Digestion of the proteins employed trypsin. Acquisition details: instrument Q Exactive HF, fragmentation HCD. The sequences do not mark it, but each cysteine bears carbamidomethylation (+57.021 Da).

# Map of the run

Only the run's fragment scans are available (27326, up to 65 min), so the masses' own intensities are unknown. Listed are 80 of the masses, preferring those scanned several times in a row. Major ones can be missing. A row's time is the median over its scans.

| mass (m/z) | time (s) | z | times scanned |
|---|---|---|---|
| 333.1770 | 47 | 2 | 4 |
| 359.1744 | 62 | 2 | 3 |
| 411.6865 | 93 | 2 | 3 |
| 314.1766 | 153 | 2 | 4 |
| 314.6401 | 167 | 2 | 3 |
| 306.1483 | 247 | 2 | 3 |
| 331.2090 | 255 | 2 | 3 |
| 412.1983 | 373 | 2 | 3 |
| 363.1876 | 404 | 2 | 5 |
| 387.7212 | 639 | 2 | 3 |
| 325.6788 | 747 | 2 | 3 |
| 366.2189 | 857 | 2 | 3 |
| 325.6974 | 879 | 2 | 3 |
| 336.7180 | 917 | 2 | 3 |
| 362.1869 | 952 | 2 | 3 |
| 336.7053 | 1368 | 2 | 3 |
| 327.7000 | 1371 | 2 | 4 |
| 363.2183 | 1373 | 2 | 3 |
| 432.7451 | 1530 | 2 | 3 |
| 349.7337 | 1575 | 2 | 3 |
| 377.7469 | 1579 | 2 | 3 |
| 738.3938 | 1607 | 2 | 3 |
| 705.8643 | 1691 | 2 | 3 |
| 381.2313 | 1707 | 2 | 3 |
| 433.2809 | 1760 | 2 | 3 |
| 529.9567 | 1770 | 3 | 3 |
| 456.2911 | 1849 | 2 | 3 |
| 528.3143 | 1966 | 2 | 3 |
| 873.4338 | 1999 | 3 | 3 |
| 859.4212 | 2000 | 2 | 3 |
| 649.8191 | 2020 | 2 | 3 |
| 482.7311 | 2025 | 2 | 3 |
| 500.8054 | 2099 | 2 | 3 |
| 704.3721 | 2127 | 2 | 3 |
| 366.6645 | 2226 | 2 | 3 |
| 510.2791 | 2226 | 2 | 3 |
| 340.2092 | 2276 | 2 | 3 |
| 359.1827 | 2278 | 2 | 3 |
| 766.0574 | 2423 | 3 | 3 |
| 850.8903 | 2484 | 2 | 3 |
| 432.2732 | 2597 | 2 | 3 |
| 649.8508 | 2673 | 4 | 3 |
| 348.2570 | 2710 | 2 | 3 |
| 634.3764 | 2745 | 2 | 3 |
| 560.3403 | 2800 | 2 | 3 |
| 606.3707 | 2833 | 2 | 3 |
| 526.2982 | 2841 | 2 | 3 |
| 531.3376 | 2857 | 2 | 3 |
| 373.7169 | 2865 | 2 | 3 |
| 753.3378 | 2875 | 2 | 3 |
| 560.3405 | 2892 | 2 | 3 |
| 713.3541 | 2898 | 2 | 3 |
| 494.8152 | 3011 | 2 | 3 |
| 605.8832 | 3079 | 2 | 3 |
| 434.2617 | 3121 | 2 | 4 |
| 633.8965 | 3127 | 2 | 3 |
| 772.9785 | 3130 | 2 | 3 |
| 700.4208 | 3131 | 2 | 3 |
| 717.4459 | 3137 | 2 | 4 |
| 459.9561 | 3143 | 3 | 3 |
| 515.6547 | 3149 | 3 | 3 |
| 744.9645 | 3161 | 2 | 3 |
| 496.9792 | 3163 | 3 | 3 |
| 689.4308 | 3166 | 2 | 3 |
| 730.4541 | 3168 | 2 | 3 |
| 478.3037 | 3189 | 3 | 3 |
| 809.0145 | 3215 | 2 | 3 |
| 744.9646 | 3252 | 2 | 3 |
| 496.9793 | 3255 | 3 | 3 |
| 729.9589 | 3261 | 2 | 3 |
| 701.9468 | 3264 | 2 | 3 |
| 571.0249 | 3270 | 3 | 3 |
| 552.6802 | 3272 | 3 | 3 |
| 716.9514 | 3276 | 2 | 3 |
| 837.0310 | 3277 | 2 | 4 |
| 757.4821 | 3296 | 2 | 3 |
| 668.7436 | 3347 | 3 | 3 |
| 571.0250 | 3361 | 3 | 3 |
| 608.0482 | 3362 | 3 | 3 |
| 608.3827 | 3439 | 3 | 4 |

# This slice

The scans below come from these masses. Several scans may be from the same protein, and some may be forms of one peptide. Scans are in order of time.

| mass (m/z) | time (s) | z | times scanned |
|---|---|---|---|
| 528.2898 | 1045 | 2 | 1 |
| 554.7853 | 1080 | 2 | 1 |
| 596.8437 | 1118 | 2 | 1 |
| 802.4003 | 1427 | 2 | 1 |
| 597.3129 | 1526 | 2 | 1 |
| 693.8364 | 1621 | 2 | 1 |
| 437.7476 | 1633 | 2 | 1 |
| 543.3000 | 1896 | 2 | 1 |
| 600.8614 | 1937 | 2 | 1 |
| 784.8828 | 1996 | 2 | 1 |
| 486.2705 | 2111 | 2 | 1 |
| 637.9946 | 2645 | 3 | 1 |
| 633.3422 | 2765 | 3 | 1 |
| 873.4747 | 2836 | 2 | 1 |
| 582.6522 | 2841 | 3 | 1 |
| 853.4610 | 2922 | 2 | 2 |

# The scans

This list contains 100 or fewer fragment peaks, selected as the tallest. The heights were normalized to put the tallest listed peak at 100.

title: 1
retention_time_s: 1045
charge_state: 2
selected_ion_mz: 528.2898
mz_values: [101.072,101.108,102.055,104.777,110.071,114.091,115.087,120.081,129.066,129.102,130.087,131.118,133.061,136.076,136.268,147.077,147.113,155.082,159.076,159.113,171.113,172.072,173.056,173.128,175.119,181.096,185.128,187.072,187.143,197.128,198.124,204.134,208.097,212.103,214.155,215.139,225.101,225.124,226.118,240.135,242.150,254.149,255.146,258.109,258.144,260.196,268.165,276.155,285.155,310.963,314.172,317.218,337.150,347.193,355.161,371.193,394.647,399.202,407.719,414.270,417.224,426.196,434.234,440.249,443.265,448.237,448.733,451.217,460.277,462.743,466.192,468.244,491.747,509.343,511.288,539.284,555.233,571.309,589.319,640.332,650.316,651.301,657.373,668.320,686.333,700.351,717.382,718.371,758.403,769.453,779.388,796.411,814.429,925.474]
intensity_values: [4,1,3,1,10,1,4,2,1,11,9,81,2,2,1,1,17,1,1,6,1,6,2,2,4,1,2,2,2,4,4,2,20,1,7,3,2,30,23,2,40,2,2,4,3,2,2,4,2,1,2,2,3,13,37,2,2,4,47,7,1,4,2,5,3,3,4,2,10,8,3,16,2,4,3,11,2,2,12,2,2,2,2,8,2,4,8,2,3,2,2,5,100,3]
Fragment annotation: 147.11 [y(1)], 276.16 [y(2)], 347.19 [y(3)], 460.28 [y(4)], 589.32 [y(5)], 717.38 [y(6)], 814.43 [y(7)], 407.72 [y(7)++], 242.15 [b(2)], 129.10 [y(1)-H2O], 130.09 [y(1)-NH3], 258.14 [y(2)-H2O], 571.31 [y(5)-H2O], 700.35 [y(6)-NH3], 399.20 [y(7)-NH3++], 462.74 [y(8)-H2O++], 225.12 [b(2)-NH3], 214.16 [a(2)], 185.13 [internal IA], 198.12 [internal QP-CO], 226.12 [internal QP], 258.11 [internal QE], 314.17 [internal EIA], 337.15 [internal PQE-H2O], 355.16 [internal PQE], 371.19 [internal QEI], 468.24 [internal PQEI], 539.28 [internal PQEIA], 668.32 [internal PQEIAE], 101.07 [Q immonium], 101.11 [K immonium], 102.06 [E immonium]
Potential peptides:
  LQPQEIAEK (very high)

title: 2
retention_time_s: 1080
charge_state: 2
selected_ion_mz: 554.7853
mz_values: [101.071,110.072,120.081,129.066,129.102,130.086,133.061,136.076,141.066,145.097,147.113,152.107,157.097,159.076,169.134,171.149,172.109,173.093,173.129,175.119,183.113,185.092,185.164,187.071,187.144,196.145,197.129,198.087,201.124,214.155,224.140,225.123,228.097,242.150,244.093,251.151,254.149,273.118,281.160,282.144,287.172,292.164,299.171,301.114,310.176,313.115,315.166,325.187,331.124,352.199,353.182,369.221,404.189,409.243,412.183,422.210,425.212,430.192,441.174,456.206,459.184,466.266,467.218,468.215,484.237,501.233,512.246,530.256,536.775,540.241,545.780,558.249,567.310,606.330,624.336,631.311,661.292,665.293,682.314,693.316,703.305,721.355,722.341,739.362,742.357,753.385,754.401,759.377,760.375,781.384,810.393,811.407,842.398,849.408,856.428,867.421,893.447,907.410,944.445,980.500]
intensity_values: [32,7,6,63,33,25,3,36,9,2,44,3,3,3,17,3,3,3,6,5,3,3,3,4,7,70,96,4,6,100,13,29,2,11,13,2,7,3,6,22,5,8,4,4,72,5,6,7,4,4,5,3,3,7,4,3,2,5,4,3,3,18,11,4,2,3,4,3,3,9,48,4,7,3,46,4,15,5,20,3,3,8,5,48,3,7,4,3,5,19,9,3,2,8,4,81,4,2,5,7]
Fragment annotation: 147.11 [y(1)], 310.18 [y(2)], 409.24 [y(3)], 466.27 [y(4)], 567.31 [y(5)], 624.34 [y(6)], 739.36 [y(7)], 810.39 [y(8)], 867.42 [y(9)], 980.50 [y(10)], 242.15 [b(2)], 299.17 [b(3)], 129.10 [y(1)-H2O], 130.09 [y(1)-NH3], 292.16 [y(2)-H2O], 606.33 [y(6)-H2O], 721.36 [y(7)-H2O], 722.34 [y(7)-NH3], 849.41 [y(9)-H2O], 425.21 [y(9)-H2O++], 224.14 [b(2)-H2O], 225.12 [b(2)-NH3], 281.16 [b(3)-H2O], 282.14 [b(3)-NH3], 352.20 [b(4)-H2O], 353.18 [b(4)-NH3], 682.31 [b(8)-H2O], 781.38 [b(9)-H2O], 944.45 [b(10)-H2O], 101.07 [a(1)], 214.16 [a(2)], 545.78 [parent-H2O++], 129.07 [internal GA], 141.07 [internal GT-H2O], 157.10 [internal GV], 159.08 [internal GT], 187.07 [internal AD], 244.09 [internal GAD], 301.11 [internal GADG], 315.17 [internal GTGV], 331.12 [internal DGTG], 136.08 [Y immonium]
Potential peptides:
  QIGADGTGVYK (very high)

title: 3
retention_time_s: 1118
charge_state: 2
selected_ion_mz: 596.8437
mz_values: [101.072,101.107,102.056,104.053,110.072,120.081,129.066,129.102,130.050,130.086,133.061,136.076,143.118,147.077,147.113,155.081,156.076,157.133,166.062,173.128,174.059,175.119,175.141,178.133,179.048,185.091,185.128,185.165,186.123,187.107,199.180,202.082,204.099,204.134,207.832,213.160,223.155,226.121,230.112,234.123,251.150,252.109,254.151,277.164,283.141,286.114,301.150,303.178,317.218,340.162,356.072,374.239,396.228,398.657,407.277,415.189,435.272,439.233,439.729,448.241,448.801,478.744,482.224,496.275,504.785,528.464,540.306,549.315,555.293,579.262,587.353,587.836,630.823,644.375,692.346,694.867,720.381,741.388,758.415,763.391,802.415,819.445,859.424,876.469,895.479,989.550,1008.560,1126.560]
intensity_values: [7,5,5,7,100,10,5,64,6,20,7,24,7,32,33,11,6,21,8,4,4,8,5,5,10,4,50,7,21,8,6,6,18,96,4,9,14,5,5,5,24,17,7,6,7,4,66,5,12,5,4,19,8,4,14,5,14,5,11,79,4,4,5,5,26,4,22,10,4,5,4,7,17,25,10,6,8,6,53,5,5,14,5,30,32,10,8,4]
Fragment annotation: 147.11 [y(1)], 204.13 [y(2)], 317.22 [y(3)], 374.24 [y(4)], 587.35 [y(7)], 644.38 [y(8)], 758.42 [y(9)], 895.48 [y(10)], 448.24 [y(10)++], 1008.56 [y(11)], 504.79 [y(11)++], 540.31 [y(12)++], 185.13 [b(2)], 435.27 [b(4)], 549.32 [b(5)], 720.38 [b(8)], 819.45 [b(9)], 876.47 [b(10)], 989.55 [b(11)], 129.10 [y(1)-H2O], 130.09 [y(1)-NH3], 186.12 [y(2)-H2O], 187.11 [y(2)-NH3], 741.39 [y(9)-NH3], 439.73 [y(10)-NH3++], 496.28 [y(11)-NH3++], 802.42 [b(9)-NH3], 157.13 [a(2)], 407.28 [a(4)], 587.84 [parent-H2O++], 223.16 [internal LH-CO], 251.15 [internal LH], 252.11 [internal HN], 286.11 [internal NGGG], 101.11 [K immonium], 110.07 [H immonium]
Potential peptides:
  IALHNGGGVGIGK (very high)

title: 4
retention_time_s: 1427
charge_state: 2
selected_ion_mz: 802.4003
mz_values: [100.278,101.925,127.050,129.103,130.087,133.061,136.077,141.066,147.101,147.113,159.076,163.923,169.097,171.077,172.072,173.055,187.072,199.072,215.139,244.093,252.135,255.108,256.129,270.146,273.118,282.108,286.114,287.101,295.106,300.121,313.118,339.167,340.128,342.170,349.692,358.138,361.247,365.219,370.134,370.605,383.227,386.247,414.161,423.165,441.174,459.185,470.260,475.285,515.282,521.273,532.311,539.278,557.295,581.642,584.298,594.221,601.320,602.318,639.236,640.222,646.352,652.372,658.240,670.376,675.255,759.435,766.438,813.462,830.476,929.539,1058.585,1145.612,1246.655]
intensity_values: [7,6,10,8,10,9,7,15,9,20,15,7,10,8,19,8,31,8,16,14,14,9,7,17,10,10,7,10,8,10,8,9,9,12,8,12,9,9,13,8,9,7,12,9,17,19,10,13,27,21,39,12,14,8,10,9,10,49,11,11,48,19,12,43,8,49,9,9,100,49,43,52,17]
Fragment annotation: 147.11 [y(1)], 361.25 [y(3)], 475.29 [y(5)], 532.31 [y(6)], 646.35 [y(7)], 759.44 [y(8)], 830.48 [y(9)], 929.54 [y(10)], 1058.59 [y(11)], 1145.61 [y(12)], 1246.66 [y(13)], 187.07 [b(2)], 244.09 [b(3)], 358.14 [b(4)], 459.19 [b(5)], 675.26 [b(7)], 129.10 [y(1)-H2O], 130.09 [y(1)-NH3], 515.28 [y(6)-NH3], 813.46 [y(9)-NH3], 521.27 [y(11)-NH3++], 340.13 [b(4)-H2O], 441.17 [b(5)-H2O], 658.24 [b(7)-NH3], 159.08 [a(2)], 172.07 [internal GN], 173.06 [internal DG], 215.14 [internal TL], 255.11 [internal GNT-H2O], 273.12 [internal GNT], 286.11 [internal NGGG], 287.10 [internal DGN]
Potential peptides:
  ADGNTSEVALNGGGTLK (very high)

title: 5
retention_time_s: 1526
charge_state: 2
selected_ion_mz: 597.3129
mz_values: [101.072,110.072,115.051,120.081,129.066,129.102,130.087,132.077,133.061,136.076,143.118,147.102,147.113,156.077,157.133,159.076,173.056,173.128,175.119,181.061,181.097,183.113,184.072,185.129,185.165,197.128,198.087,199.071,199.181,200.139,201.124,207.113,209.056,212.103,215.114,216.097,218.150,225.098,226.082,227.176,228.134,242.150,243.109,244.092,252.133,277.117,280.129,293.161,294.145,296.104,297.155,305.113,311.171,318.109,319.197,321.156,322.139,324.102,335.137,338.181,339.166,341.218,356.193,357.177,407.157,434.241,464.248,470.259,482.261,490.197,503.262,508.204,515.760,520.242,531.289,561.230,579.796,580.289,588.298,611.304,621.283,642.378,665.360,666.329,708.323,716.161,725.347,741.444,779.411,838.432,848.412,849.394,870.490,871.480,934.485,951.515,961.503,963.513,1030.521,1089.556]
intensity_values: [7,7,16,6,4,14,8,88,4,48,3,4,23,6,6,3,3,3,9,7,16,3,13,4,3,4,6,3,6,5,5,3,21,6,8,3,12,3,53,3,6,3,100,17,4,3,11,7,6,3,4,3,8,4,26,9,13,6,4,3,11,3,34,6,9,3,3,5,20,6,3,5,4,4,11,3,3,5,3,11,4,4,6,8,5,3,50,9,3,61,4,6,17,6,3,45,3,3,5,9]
Fragment annotation: 147.11 [y(1)], 218.15 [y(2)], 319.20 [y(3)], 482.26 [y(4)], 611.30 [y(5)], 725.35 [y(6)], 838.43 [y(7)], 951.52 [y(8)], 243.11 [b(2)], 356.19 [b(3)], 129.10 [y(1)-H2O], 130.09 [y(1)-NH3], 200.14 [y(2)-H2O], 201.12 [y(2)-NH3], 464.25 [y(4)-H2O], 708.32 [y(6)-NH3], 934.49 [y(8)-NH3], 531.29 [y(9)-H2O++], 225.10 [b(2)-H2O], 226.08 [b(2)-NH3], 338.18 [b(3)-H2O], 339.17 [b(3)-NH3], 215.11 [a(2)], 199.18 [internal LI-CO], 216.10 [internal NE-CO], 227.18 [internal LI], 228.13 [internal IN], 242.15 [internal QL], 244.09 [internal NE], 341.22 [internal LIN], 357.18 [internal INE], 407.16 [internal NEY], 470.26 [internal LINE], 508.20 [internal NEYT], 520.24 [internal INEY], 101.07 [Q immonium], 136.08 [Y immonium]
Potential peptides:
  NQLINEYTAK (very high)

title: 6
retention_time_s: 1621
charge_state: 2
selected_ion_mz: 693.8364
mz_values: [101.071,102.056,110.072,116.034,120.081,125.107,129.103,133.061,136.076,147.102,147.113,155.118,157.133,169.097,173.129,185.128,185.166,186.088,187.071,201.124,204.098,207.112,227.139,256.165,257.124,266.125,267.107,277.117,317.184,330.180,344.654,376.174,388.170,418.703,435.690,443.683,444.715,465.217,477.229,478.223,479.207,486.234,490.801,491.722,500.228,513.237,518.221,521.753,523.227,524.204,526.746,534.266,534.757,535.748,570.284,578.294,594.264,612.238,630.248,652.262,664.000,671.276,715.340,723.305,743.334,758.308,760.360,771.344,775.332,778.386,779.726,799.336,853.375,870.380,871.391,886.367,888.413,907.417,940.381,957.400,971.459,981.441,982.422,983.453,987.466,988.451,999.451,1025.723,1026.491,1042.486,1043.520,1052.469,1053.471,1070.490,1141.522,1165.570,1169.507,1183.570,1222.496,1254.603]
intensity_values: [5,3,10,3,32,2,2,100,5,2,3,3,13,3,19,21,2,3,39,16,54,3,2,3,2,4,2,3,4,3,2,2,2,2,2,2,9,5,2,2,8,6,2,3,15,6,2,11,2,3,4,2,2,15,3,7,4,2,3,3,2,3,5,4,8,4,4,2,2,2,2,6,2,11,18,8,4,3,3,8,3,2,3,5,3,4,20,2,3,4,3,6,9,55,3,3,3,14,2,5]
Fragment annotation: 133.06 [y(1)], 204.10 [y(2)], 317.18 [y(3)], 201.12 [b(2)], 477.23 [b(4)], 743.33 [b(6)], 871.39 [b(7)], 999.45 [b(8)], 500.23 [b(8)++], 1070.49 [b(9)], 535.75 [b(9)++], 1183.57 [b(10)], 1254.60 [b(11)], 116.03 [y(1)-NH3], 186.09 [y(2)-H2O], 187.07 [y(2)-NH3], 1169.51 [y(10)-NH3], 330.18 [b(3)-H2O], 853.38 [b(7)-H2O], 981.44 [b(8)-H2O], 982.42 [b(8)-NH3], 491.72 [b(8)-NH3++], 1052.47 [b(9)-H2O], 1053.47 [b(9)-NH3], 526.75 [b(9)-H2O++], 1165.57 [b(10)-H2O], 173.13 [a(2)], 715.34 [a(6)], 971.46 [a(8)], 1042.49 [a(9)], 157.13 [internal AL-CO], 185.13 [internal AL], 256.17 [internal ALA], 257.12 [internal QQ], 266.13 [internal HQ], 267.11 [internal EH], 277.12 [internal FE], 465.22 [internal HQQA], 523.23 [internal EHQQ], 101.07 [Q immonium], 102.06 [E immonium], 110.07 [H immonium], 120.08 [F immonium]
Potential peptides:
  LSFEEHQQALAN (very high)

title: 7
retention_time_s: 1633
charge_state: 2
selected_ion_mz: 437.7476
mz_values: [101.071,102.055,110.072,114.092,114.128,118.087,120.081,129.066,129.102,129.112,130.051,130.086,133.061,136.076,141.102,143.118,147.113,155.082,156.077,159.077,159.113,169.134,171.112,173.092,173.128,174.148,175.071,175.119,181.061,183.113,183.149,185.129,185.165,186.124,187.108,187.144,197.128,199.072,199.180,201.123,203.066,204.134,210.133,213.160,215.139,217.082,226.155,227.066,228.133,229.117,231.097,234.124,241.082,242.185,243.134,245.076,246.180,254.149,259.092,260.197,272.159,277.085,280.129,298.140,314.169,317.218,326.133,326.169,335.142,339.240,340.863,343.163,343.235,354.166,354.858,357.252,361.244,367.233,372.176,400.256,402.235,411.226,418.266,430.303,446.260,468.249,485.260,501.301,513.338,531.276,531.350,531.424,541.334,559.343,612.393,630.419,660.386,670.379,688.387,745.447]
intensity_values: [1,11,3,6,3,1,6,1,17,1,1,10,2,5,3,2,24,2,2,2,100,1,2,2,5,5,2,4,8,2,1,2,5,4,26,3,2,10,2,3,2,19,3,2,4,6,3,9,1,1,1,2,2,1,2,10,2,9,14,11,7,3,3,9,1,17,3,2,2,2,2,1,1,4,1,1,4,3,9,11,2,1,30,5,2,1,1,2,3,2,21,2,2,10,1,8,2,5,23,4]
Fragment annotation: 147.11 [y(1)], 260.20 [y(2)], 361.24 [y(3)], 418.27 [y(4)], 531.35 [y(5)], 630.42 [y(6)], 745.45 [y(7)], 245.08 [b(2)], 129.10 [y(1)-H2O], 130.09 [y(1)-NH3], 242.19 [y(2)-H2O], 343.24 [y(3)-H2O], 400.26 [y(4)-H2O], 201.12 [y(4)-NH3++], 513.34 [y(5)-H2O], 227.07 [b(2)-H2O], 326.13 [b(3)-H2O], 102.06 [a(1)], 217.08 [a(2)], 254.15 [internal LGT-H2O], 272.16 [internal LGT]
Potential peptides:
  EDVLGTIK (very high)

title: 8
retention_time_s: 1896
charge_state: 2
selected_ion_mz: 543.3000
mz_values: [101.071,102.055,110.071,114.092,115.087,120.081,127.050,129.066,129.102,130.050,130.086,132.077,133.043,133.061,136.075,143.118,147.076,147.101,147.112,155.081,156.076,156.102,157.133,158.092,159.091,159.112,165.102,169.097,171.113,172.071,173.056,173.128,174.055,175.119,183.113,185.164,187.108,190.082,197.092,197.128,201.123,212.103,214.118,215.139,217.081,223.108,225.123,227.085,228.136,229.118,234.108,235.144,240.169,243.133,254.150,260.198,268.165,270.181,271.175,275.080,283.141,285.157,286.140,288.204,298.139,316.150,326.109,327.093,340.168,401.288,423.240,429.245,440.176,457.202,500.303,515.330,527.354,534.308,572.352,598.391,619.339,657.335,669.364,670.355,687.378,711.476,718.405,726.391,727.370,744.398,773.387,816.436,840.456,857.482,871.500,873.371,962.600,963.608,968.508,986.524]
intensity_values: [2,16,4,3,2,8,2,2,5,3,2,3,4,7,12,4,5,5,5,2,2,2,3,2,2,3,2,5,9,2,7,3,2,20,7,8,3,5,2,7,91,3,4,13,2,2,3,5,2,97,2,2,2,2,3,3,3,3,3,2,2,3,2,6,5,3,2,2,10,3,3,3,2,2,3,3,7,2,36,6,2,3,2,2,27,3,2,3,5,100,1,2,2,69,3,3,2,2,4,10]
Fragment annotation: 175.12 [y(1)], 288.20 [y(2)], 401.29 [y(3)], 515.33 [y(4)], 572.35 [y(5)], 687.38 [y(6)], 744.40 [y(7)], 857.48 [y(8)], 429.25 [y(8)++], 986.52 [y(9)], 229.12 [b(2)], 158.09 [y(1)-NH3], 271.18 [y(2)-NH3], 670.36 [y(6)-NH3], 727.37 [y(7)-NH3], 840.46 [y(8)-NH3], 968.51 [y(9)-H2O], 201.12 [a(2)], 143.12 [internal IG-CO], 171.11 [internal IG], 172.07 [internal GN], 173.06 [internal GN[+0.9840]], 215.14 [internal EI-CO], 225.12 [internal EI-H2O], 228.14 [internal NI], 243.13 [internal EI], 285.16 [internal GNI], 286.14 [internal IGN[+0.9840]], 102.06 [E immonium]
Potential peptides:
  VEIGN[+0.9840]GNILR (very high)

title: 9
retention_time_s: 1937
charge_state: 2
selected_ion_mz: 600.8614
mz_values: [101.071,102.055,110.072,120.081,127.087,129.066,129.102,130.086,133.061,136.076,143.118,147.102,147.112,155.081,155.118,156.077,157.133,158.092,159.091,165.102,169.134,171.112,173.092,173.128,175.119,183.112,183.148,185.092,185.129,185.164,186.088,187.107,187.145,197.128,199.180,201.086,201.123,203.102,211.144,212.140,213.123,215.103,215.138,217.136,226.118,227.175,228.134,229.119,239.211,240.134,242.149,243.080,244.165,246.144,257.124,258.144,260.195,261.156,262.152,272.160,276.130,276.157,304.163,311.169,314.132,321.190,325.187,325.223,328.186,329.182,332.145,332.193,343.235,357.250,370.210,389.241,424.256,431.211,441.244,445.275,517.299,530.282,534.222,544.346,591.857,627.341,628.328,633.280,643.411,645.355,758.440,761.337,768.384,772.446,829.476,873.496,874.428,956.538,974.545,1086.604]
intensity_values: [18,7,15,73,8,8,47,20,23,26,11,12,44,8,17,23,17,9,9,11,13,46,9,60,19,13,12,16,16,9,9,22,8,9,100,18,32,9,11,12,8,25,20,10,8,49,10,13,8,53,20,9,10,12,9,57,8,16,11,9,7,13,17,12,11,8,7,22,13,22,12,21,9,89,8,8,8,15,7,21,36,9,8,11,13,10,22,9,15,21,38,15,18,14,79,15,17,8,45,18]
Fragment annotation: 147.11 [y(1)], 261.16 [y(2)], 332.19 [y(3)], 445.28 [y(4)], 544.35 [y(5)], 643.41 [y(6)], 772.45 [y(7)], 873.50 [y(8)], 974.55 [y(9)], 227.18 [b(2)], 129.10 [y(1)-H2O], 130.09 [y(1)-NH3], 956.54 [y(9)-H2O], 199.18 [a(2)], 591.86 [parent-H2O++], 102.06 [E immonium]
Potential peptides:
  LLTTEVVIANK (very high)

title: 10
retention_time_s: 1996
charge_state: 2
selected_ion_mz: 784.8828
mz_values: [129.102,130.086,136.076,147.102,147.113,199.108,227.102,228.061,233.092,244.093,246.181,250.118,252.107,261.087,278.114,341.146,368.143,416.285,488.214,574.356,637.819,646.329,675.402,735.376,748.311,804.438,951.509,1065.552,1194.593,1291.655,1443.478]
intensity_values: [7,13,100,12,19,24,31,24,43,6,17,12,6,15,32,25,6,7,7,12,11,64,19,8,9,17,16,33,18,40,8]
Fragment annotation: 147.11 [y(1)], 246.18 [y(2)], 416.29 [y(4)], 574.36 [y(6)], 675.40 [y(7)], 804.44 [y(8)], 951.51 [y(9)], 1065.55 [y(10)], 1194.59 [y(11)], 1291.66 [y(12)], 646.33 [y(12)++], 278.11 [b(2)], 129.10 [y(1)-H2O], 130.09 [y(1)-NH3], 637.82 [y(12)-NH3++], 261.09 [b(2)-NH3], 250.12 [a(2)], 199.11 [internal PE-CO], 227.10 [internal PE], 244.09 [internal EN], 341.15 [internal NPE], 488.21 [internal PENF], 136.08 [Y immonium]
Potential peptides:
  YNPENFETGTGIVK (very high)

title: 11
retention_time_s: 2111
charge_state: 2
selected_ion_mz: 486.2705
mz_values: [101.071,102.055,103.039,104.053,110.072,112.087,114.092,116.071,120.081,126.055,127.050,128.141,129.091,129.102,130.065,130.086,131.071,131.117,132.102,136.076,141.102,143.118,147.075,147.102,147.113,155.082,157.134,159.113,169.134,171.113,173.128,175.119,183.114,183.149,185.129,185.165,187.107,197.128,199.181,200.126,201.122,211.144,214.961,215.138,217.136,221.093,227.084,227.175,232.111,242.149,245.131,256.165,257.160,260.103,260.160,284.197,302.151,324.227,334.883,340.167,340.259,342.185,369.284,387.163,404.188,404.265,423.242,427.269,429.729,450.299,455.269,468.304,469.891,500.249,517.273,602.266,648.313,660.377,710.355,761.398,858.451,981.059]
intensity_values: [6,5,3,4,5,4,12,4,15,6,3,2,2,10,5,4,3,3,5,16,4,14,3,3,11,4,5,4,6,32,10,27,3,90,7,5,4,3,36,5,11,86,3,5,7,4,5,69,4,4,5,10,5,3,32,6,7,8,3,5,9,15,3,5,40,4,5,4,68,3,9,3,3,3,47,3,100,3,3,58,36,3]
Fragment annotation: 175.12 [y(1)], 404.19 [y(4)], 517.27 [y(5)], 648.31 [y(6)], 761.40 [y(7)], 858.45 [y(8)], 429.73 [y(8)++], 211.14 [b(2)], 324.23 [b(3)], 455.27 [b(4)], 387.16 [y(4)-NH3], 500.25 [y(5)-NH3], 183.15 [a(2)], 143.12 [internal LG-CO], 171.11 [internal LG], 217.14 [internal LM-CO], 245.13 [internal LM], 302.15 [internal MLG], 342.19 [internal PLM], 104.05 [M immonium], 112.09 [R-NH3 immonium]
Potential peptides:
  IPLMLGGDR (very high)

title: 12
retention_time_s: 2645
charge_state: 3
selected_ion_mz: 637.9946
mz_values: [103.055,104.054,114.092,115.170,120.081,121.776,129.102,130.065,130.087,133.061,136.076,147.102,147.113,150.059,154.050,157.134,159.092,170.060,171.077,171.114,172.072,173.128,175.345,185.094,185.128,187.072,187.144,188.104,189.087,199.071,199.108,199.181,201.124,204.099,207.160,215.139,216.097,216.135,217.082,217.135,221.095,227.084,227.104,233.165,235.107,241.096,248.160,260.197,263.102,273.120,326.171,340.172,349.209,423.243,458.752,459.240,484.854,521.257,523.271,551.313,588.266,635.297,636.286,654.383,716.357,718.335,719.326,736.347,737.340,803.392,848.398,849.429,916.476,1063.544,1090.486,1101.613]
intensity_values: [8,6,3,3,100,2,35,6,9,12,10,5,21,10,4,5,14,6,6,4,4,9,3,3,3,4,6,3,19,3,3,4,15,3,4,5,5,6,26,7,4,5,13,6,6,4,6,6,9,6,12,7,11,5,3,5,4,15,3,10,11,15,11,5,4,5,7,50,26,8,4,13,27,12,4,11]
Fragment annotation: 147.11 [y(1)], 248.16 [y(2)], 349.21 [y(3)], 521.26 [y(5)], 635.30 [y(6)], 736.35 [y(7)], 849.43 [y(8)], 201.12 [b(2)], 654.38 [b(6)], 916.48 [b(8)], 1063.54 [b(9)], 129.10 [y(1)-H2O], 130.09 [y(1)-NH3], 718.34 [y(7)-H2O], 719.33 [y(7)-NH3], 523.27 [b(9)-H2O++], 716.36 [b(13)-NH3++], 173.13 [a(2)], 172.07 [internal NG], 187.14 [internal IT-CO], 188.10 [internal TN-CO], 189.09 [internal DT-CO], 199.07 [internal DT-H2O], 199.11 [internal PE-CO], 215.14 [internal IT], 216.10 [internal TN], 216.14 [internal SK], 217.08 [internal DT], 227.10 [internal PE], 235.11 [internal FD-CO], 263.10 [internal FD], 273.12 [internal TNG], 326.17 [internal PEV], 588.27 [internal PEVFD], 120.08 [F immonium]
Potential peptides:
  ISKPEVFDFITNGDTTK (very high)

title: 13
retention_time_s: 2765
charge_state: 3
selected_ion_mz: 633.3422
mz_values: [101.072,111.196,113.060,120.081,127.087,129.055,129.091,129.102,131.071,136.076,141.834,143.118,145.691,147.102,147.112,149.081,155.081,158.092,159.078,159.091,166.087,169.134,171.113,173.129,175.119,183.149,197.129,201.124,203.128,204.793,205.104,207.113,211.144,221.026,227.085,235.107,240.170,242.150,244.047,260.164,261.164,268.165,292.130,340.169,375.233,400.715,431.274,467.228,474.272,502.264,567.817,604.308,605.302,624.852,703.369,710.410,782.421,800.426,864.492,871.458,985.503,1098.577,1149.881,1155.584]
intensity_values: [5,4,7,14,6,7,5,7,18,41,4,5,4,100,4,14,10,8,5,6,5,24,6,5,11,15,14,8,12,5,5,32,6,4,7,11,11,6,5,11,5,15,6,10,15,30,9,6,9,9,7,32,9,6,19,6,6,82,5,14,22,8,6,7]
Fragment annotation: 175.12 [y(1)], 375.23 [y(3)], 604.31 [y(5)], 703.37 [y(6)], 400.72 [y(7)++], 871.46 [y(8)], 985.50 [y(9)], 235.11 [b(2)], 292.13 [b(3)], 502.26 [b(5)], 800.43 [b(8)], 158.09 [y(1)-NH3], 782.42 [b(8)-H2O], 207.11 [a(2)], 474.27 [a(5)], 127.09 [internal GP-CO], 143.12 [internal GL-CO], 155.08 [internal GP], 169.13 [internal PV-CO], 171.11 [internal GL], 173.13 [internal LS-CO], 183.15 [internal PI-CO], 197.13 [internal PV], 201.12 [internal LS], 211.14 [internal PI], 242.15 [internal IQ], 268.17 [internal GPI], 101.07 [Q immonium], 136.08 [Y immonium]
Potential peptides:
  AYGPIIQGLNAPVNDLSR (very high)

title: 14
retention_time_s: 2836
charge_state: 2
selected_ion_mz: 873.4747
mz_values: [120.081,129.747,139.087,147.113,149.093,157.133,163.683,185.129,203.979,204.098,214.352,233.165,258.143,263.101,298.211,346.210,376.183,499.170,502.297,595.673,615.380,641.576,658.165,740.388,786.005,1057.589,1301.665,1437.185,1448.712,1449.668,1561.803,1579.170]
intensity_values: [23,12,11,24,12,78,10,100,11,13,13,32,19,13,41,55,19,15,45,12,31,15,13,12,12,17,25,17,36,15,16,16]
Fragment annotation: 147.11 [y(1)], 346.21 [y(3)], 502.30 [y(5)], 615.38 [y(6)], 1057.59 [y(10)], 1448.71 [y(13)], 1561.80 [y(14)], 185.13 [b(2)], 298.21 [b(3)], 1301.67 [b(12)], 258.14 [y(2)-NH3], 157.13 [a(2)], 263.10 [internal FD], 376.18 [internal LFD], 120.08 [F immonium]
Potential peptides:
  AILFDESQNIIGVAQK (very high)

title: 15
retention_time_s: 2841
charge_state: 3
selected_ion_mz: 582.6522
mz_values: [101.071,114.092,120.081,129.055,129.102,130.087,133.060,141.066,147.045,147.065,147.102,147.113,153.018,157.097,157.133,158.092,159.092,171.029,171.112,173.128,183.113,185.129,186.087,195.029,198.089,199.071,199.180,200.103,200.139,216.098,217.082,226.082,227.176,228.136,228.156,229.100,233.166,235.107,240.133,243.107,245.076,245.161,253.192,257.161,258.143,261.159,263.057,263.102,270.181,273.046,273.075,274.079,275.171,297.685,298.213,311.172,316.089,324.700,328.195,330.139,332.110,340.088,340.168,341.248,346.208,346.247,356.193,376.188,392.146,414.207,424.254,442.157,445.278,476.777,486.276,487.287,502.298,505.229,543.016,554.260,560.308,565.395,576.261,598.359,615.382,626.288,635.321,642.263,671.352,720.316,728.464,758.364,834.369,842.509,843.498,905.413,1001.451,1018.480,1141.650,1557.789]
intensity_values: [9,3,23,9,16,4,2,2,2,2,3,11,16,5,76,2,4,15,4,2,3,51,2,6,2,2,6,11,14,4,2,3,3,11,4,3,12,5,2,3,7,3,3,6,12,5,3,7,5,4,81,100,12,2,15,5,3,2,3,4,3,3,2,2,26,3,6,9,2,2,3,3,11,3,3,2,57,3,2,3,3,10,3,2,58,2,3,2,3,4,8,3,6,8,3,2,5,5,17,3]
The same neutral mass as scan 14, in a different charge state and at about the same time. Recurring here: scan 14's b(2), b(3), y(1), y(3), y(5) and y(6).
Fragment annotation: 147.11 [y(1)], 275.17 [y(2)], 346.21 [y(3)], 502.30 [y(5)], 615.38 [y(6)], 728.46 [y(7)], 842.51 [y(8)], 185.13 [b(2)], 298.21 [b(3)], 445.28 [b(4)], 560.31 [b(5)], 1018.48 [b(9)], 129.10 [y(1)-H2O], 130.09 [y(1)-NH3], 257.16 [y(2)-H2O], 258.14 [y(2)-NH3], 328.20 [y(3)-H2O], 598.36 [y(6)-NH3], 758.36 [b(7)-H2O], 1001.45 [b(9)-NH3], 157.13 [a(2)], 157.10 [internal GV], 171.11 [internal IG], 198.09 [internal SQ-H2O], 199.07 [internal ES-H2O], 199.18 [internal IL-CO], 200.10 [internal AQ], 200.14 [internal NI-CO], 216.10 [internal SQ], 217.08 [internal ES], 227.18 [internal IL], 228.14 [internal NI], 233.17 [internal LF-CO], 235.11 [internal FD-CO], 243.11 [internal QN], 245.08 [internal DE], 261.16 [internal LF], 263.10 [internal FD], 270.18 [internal IGV], 330.14 [internal SQN], 332.11 [internal DES], 356.19 [internal QNI], 376.19 [internal LFD], 392.15 [internal FDE], 505.23 [internal LFDE], 101.07 [Q immonium], 120.08 [F immonium]
Potential peptides:
  AILFDESQNIIGVAQK (very high)

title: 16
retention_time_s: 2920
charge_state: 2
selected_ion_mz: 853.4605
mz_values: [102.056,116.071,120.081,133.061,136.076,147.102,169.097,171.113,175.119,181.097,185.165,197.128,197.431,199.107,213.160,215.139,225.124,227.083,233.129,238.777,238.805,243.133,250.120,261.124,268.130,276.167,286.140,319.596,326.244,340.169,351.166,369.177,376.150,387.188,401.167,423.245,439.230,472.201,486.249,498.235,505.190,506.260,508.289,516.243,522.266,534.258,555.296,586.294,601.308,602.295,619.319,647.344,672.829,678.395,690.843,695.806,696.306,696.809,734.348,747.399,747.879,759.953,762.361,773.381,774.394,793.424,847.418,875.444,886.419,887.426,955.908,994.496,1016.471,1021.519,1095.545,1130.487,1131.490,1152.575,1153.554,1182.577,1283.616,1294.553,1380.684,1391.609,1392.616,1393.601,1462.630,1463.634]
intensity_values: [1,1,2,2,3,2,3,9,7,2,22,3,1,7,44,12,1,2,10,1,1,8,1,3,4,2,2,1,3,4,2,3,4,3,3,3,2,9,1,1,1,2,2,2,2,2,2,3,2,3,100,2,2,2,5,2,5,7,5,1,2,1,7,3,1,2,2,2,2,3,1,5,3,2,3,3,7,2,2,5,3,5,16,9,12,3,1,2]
Fragment annotation: 175.12 [y(1)], 522.27 [y(4)], 619.32 [y(5)], 734.35 [y(6)], 994.50 [y(8)], 1095.55 [y(9)], 1182.58 [y(10)], 1283.62 [y(11)], 1380.68 [y(12)], 690.84 [y(12)++], 213.16 [b(2)], 326.24 [b(3)], 601.31 [y(5)-H2O], 602.30 [y(5)-NH3], 185.17 [a(2)], 171.11 [internal PT-CO], 181.10 [internal PT-H2O], 199.11 [internal PT], 233.13 [internal PY-CO], 261.12 [internal PY], 268.13 [internal PTS-H2O], 286.14 [internal PTS], 387.19 [internal PTST], 534.26 [internal PTSTF], 647.34 [internal PTSTFI], 120.08 [F immonium], 136.08 [Y immonium]
Potential peptides:
  VLIPTSTFIDPPYSR (very high)

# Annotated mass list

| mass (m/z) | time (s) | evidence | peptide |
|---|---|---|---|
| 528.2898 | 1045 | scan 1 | LQPQEIAEK |
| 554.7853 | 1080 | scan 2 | QIGADGTGVYK |
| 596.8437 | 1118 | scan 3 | IALHNGGGVGIGK |
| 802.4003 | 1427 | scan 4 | ADGNTSEVALNGGGTLK |
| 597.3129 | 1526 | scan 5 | NQLINEYTAK |
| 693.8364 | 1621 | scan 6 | LSFEEHQQALAN |
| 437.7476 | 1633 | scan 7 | EDVLGTIK |
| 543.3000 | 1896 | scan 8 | VEIGN[+0.9840]GNILR |
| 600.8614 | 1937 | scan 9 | LLTTEVVIANK |
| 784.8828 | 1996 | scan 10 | YNPENFETGTGIVK |
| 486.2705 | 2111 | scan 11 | IPLMLGGDR |
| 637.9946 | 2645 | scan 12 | ISKPEVFDFITNGDTTK |
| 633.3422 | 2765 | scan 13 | AYGPIIQGLNAPVNDLSR |
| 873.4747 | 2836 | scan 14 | AILFDESQNIIGVAQK |
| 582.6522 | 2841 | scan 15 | AILFDESQNIIGVAQK |
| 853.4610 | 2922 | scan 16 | VLIPTSTFIDPPYSR |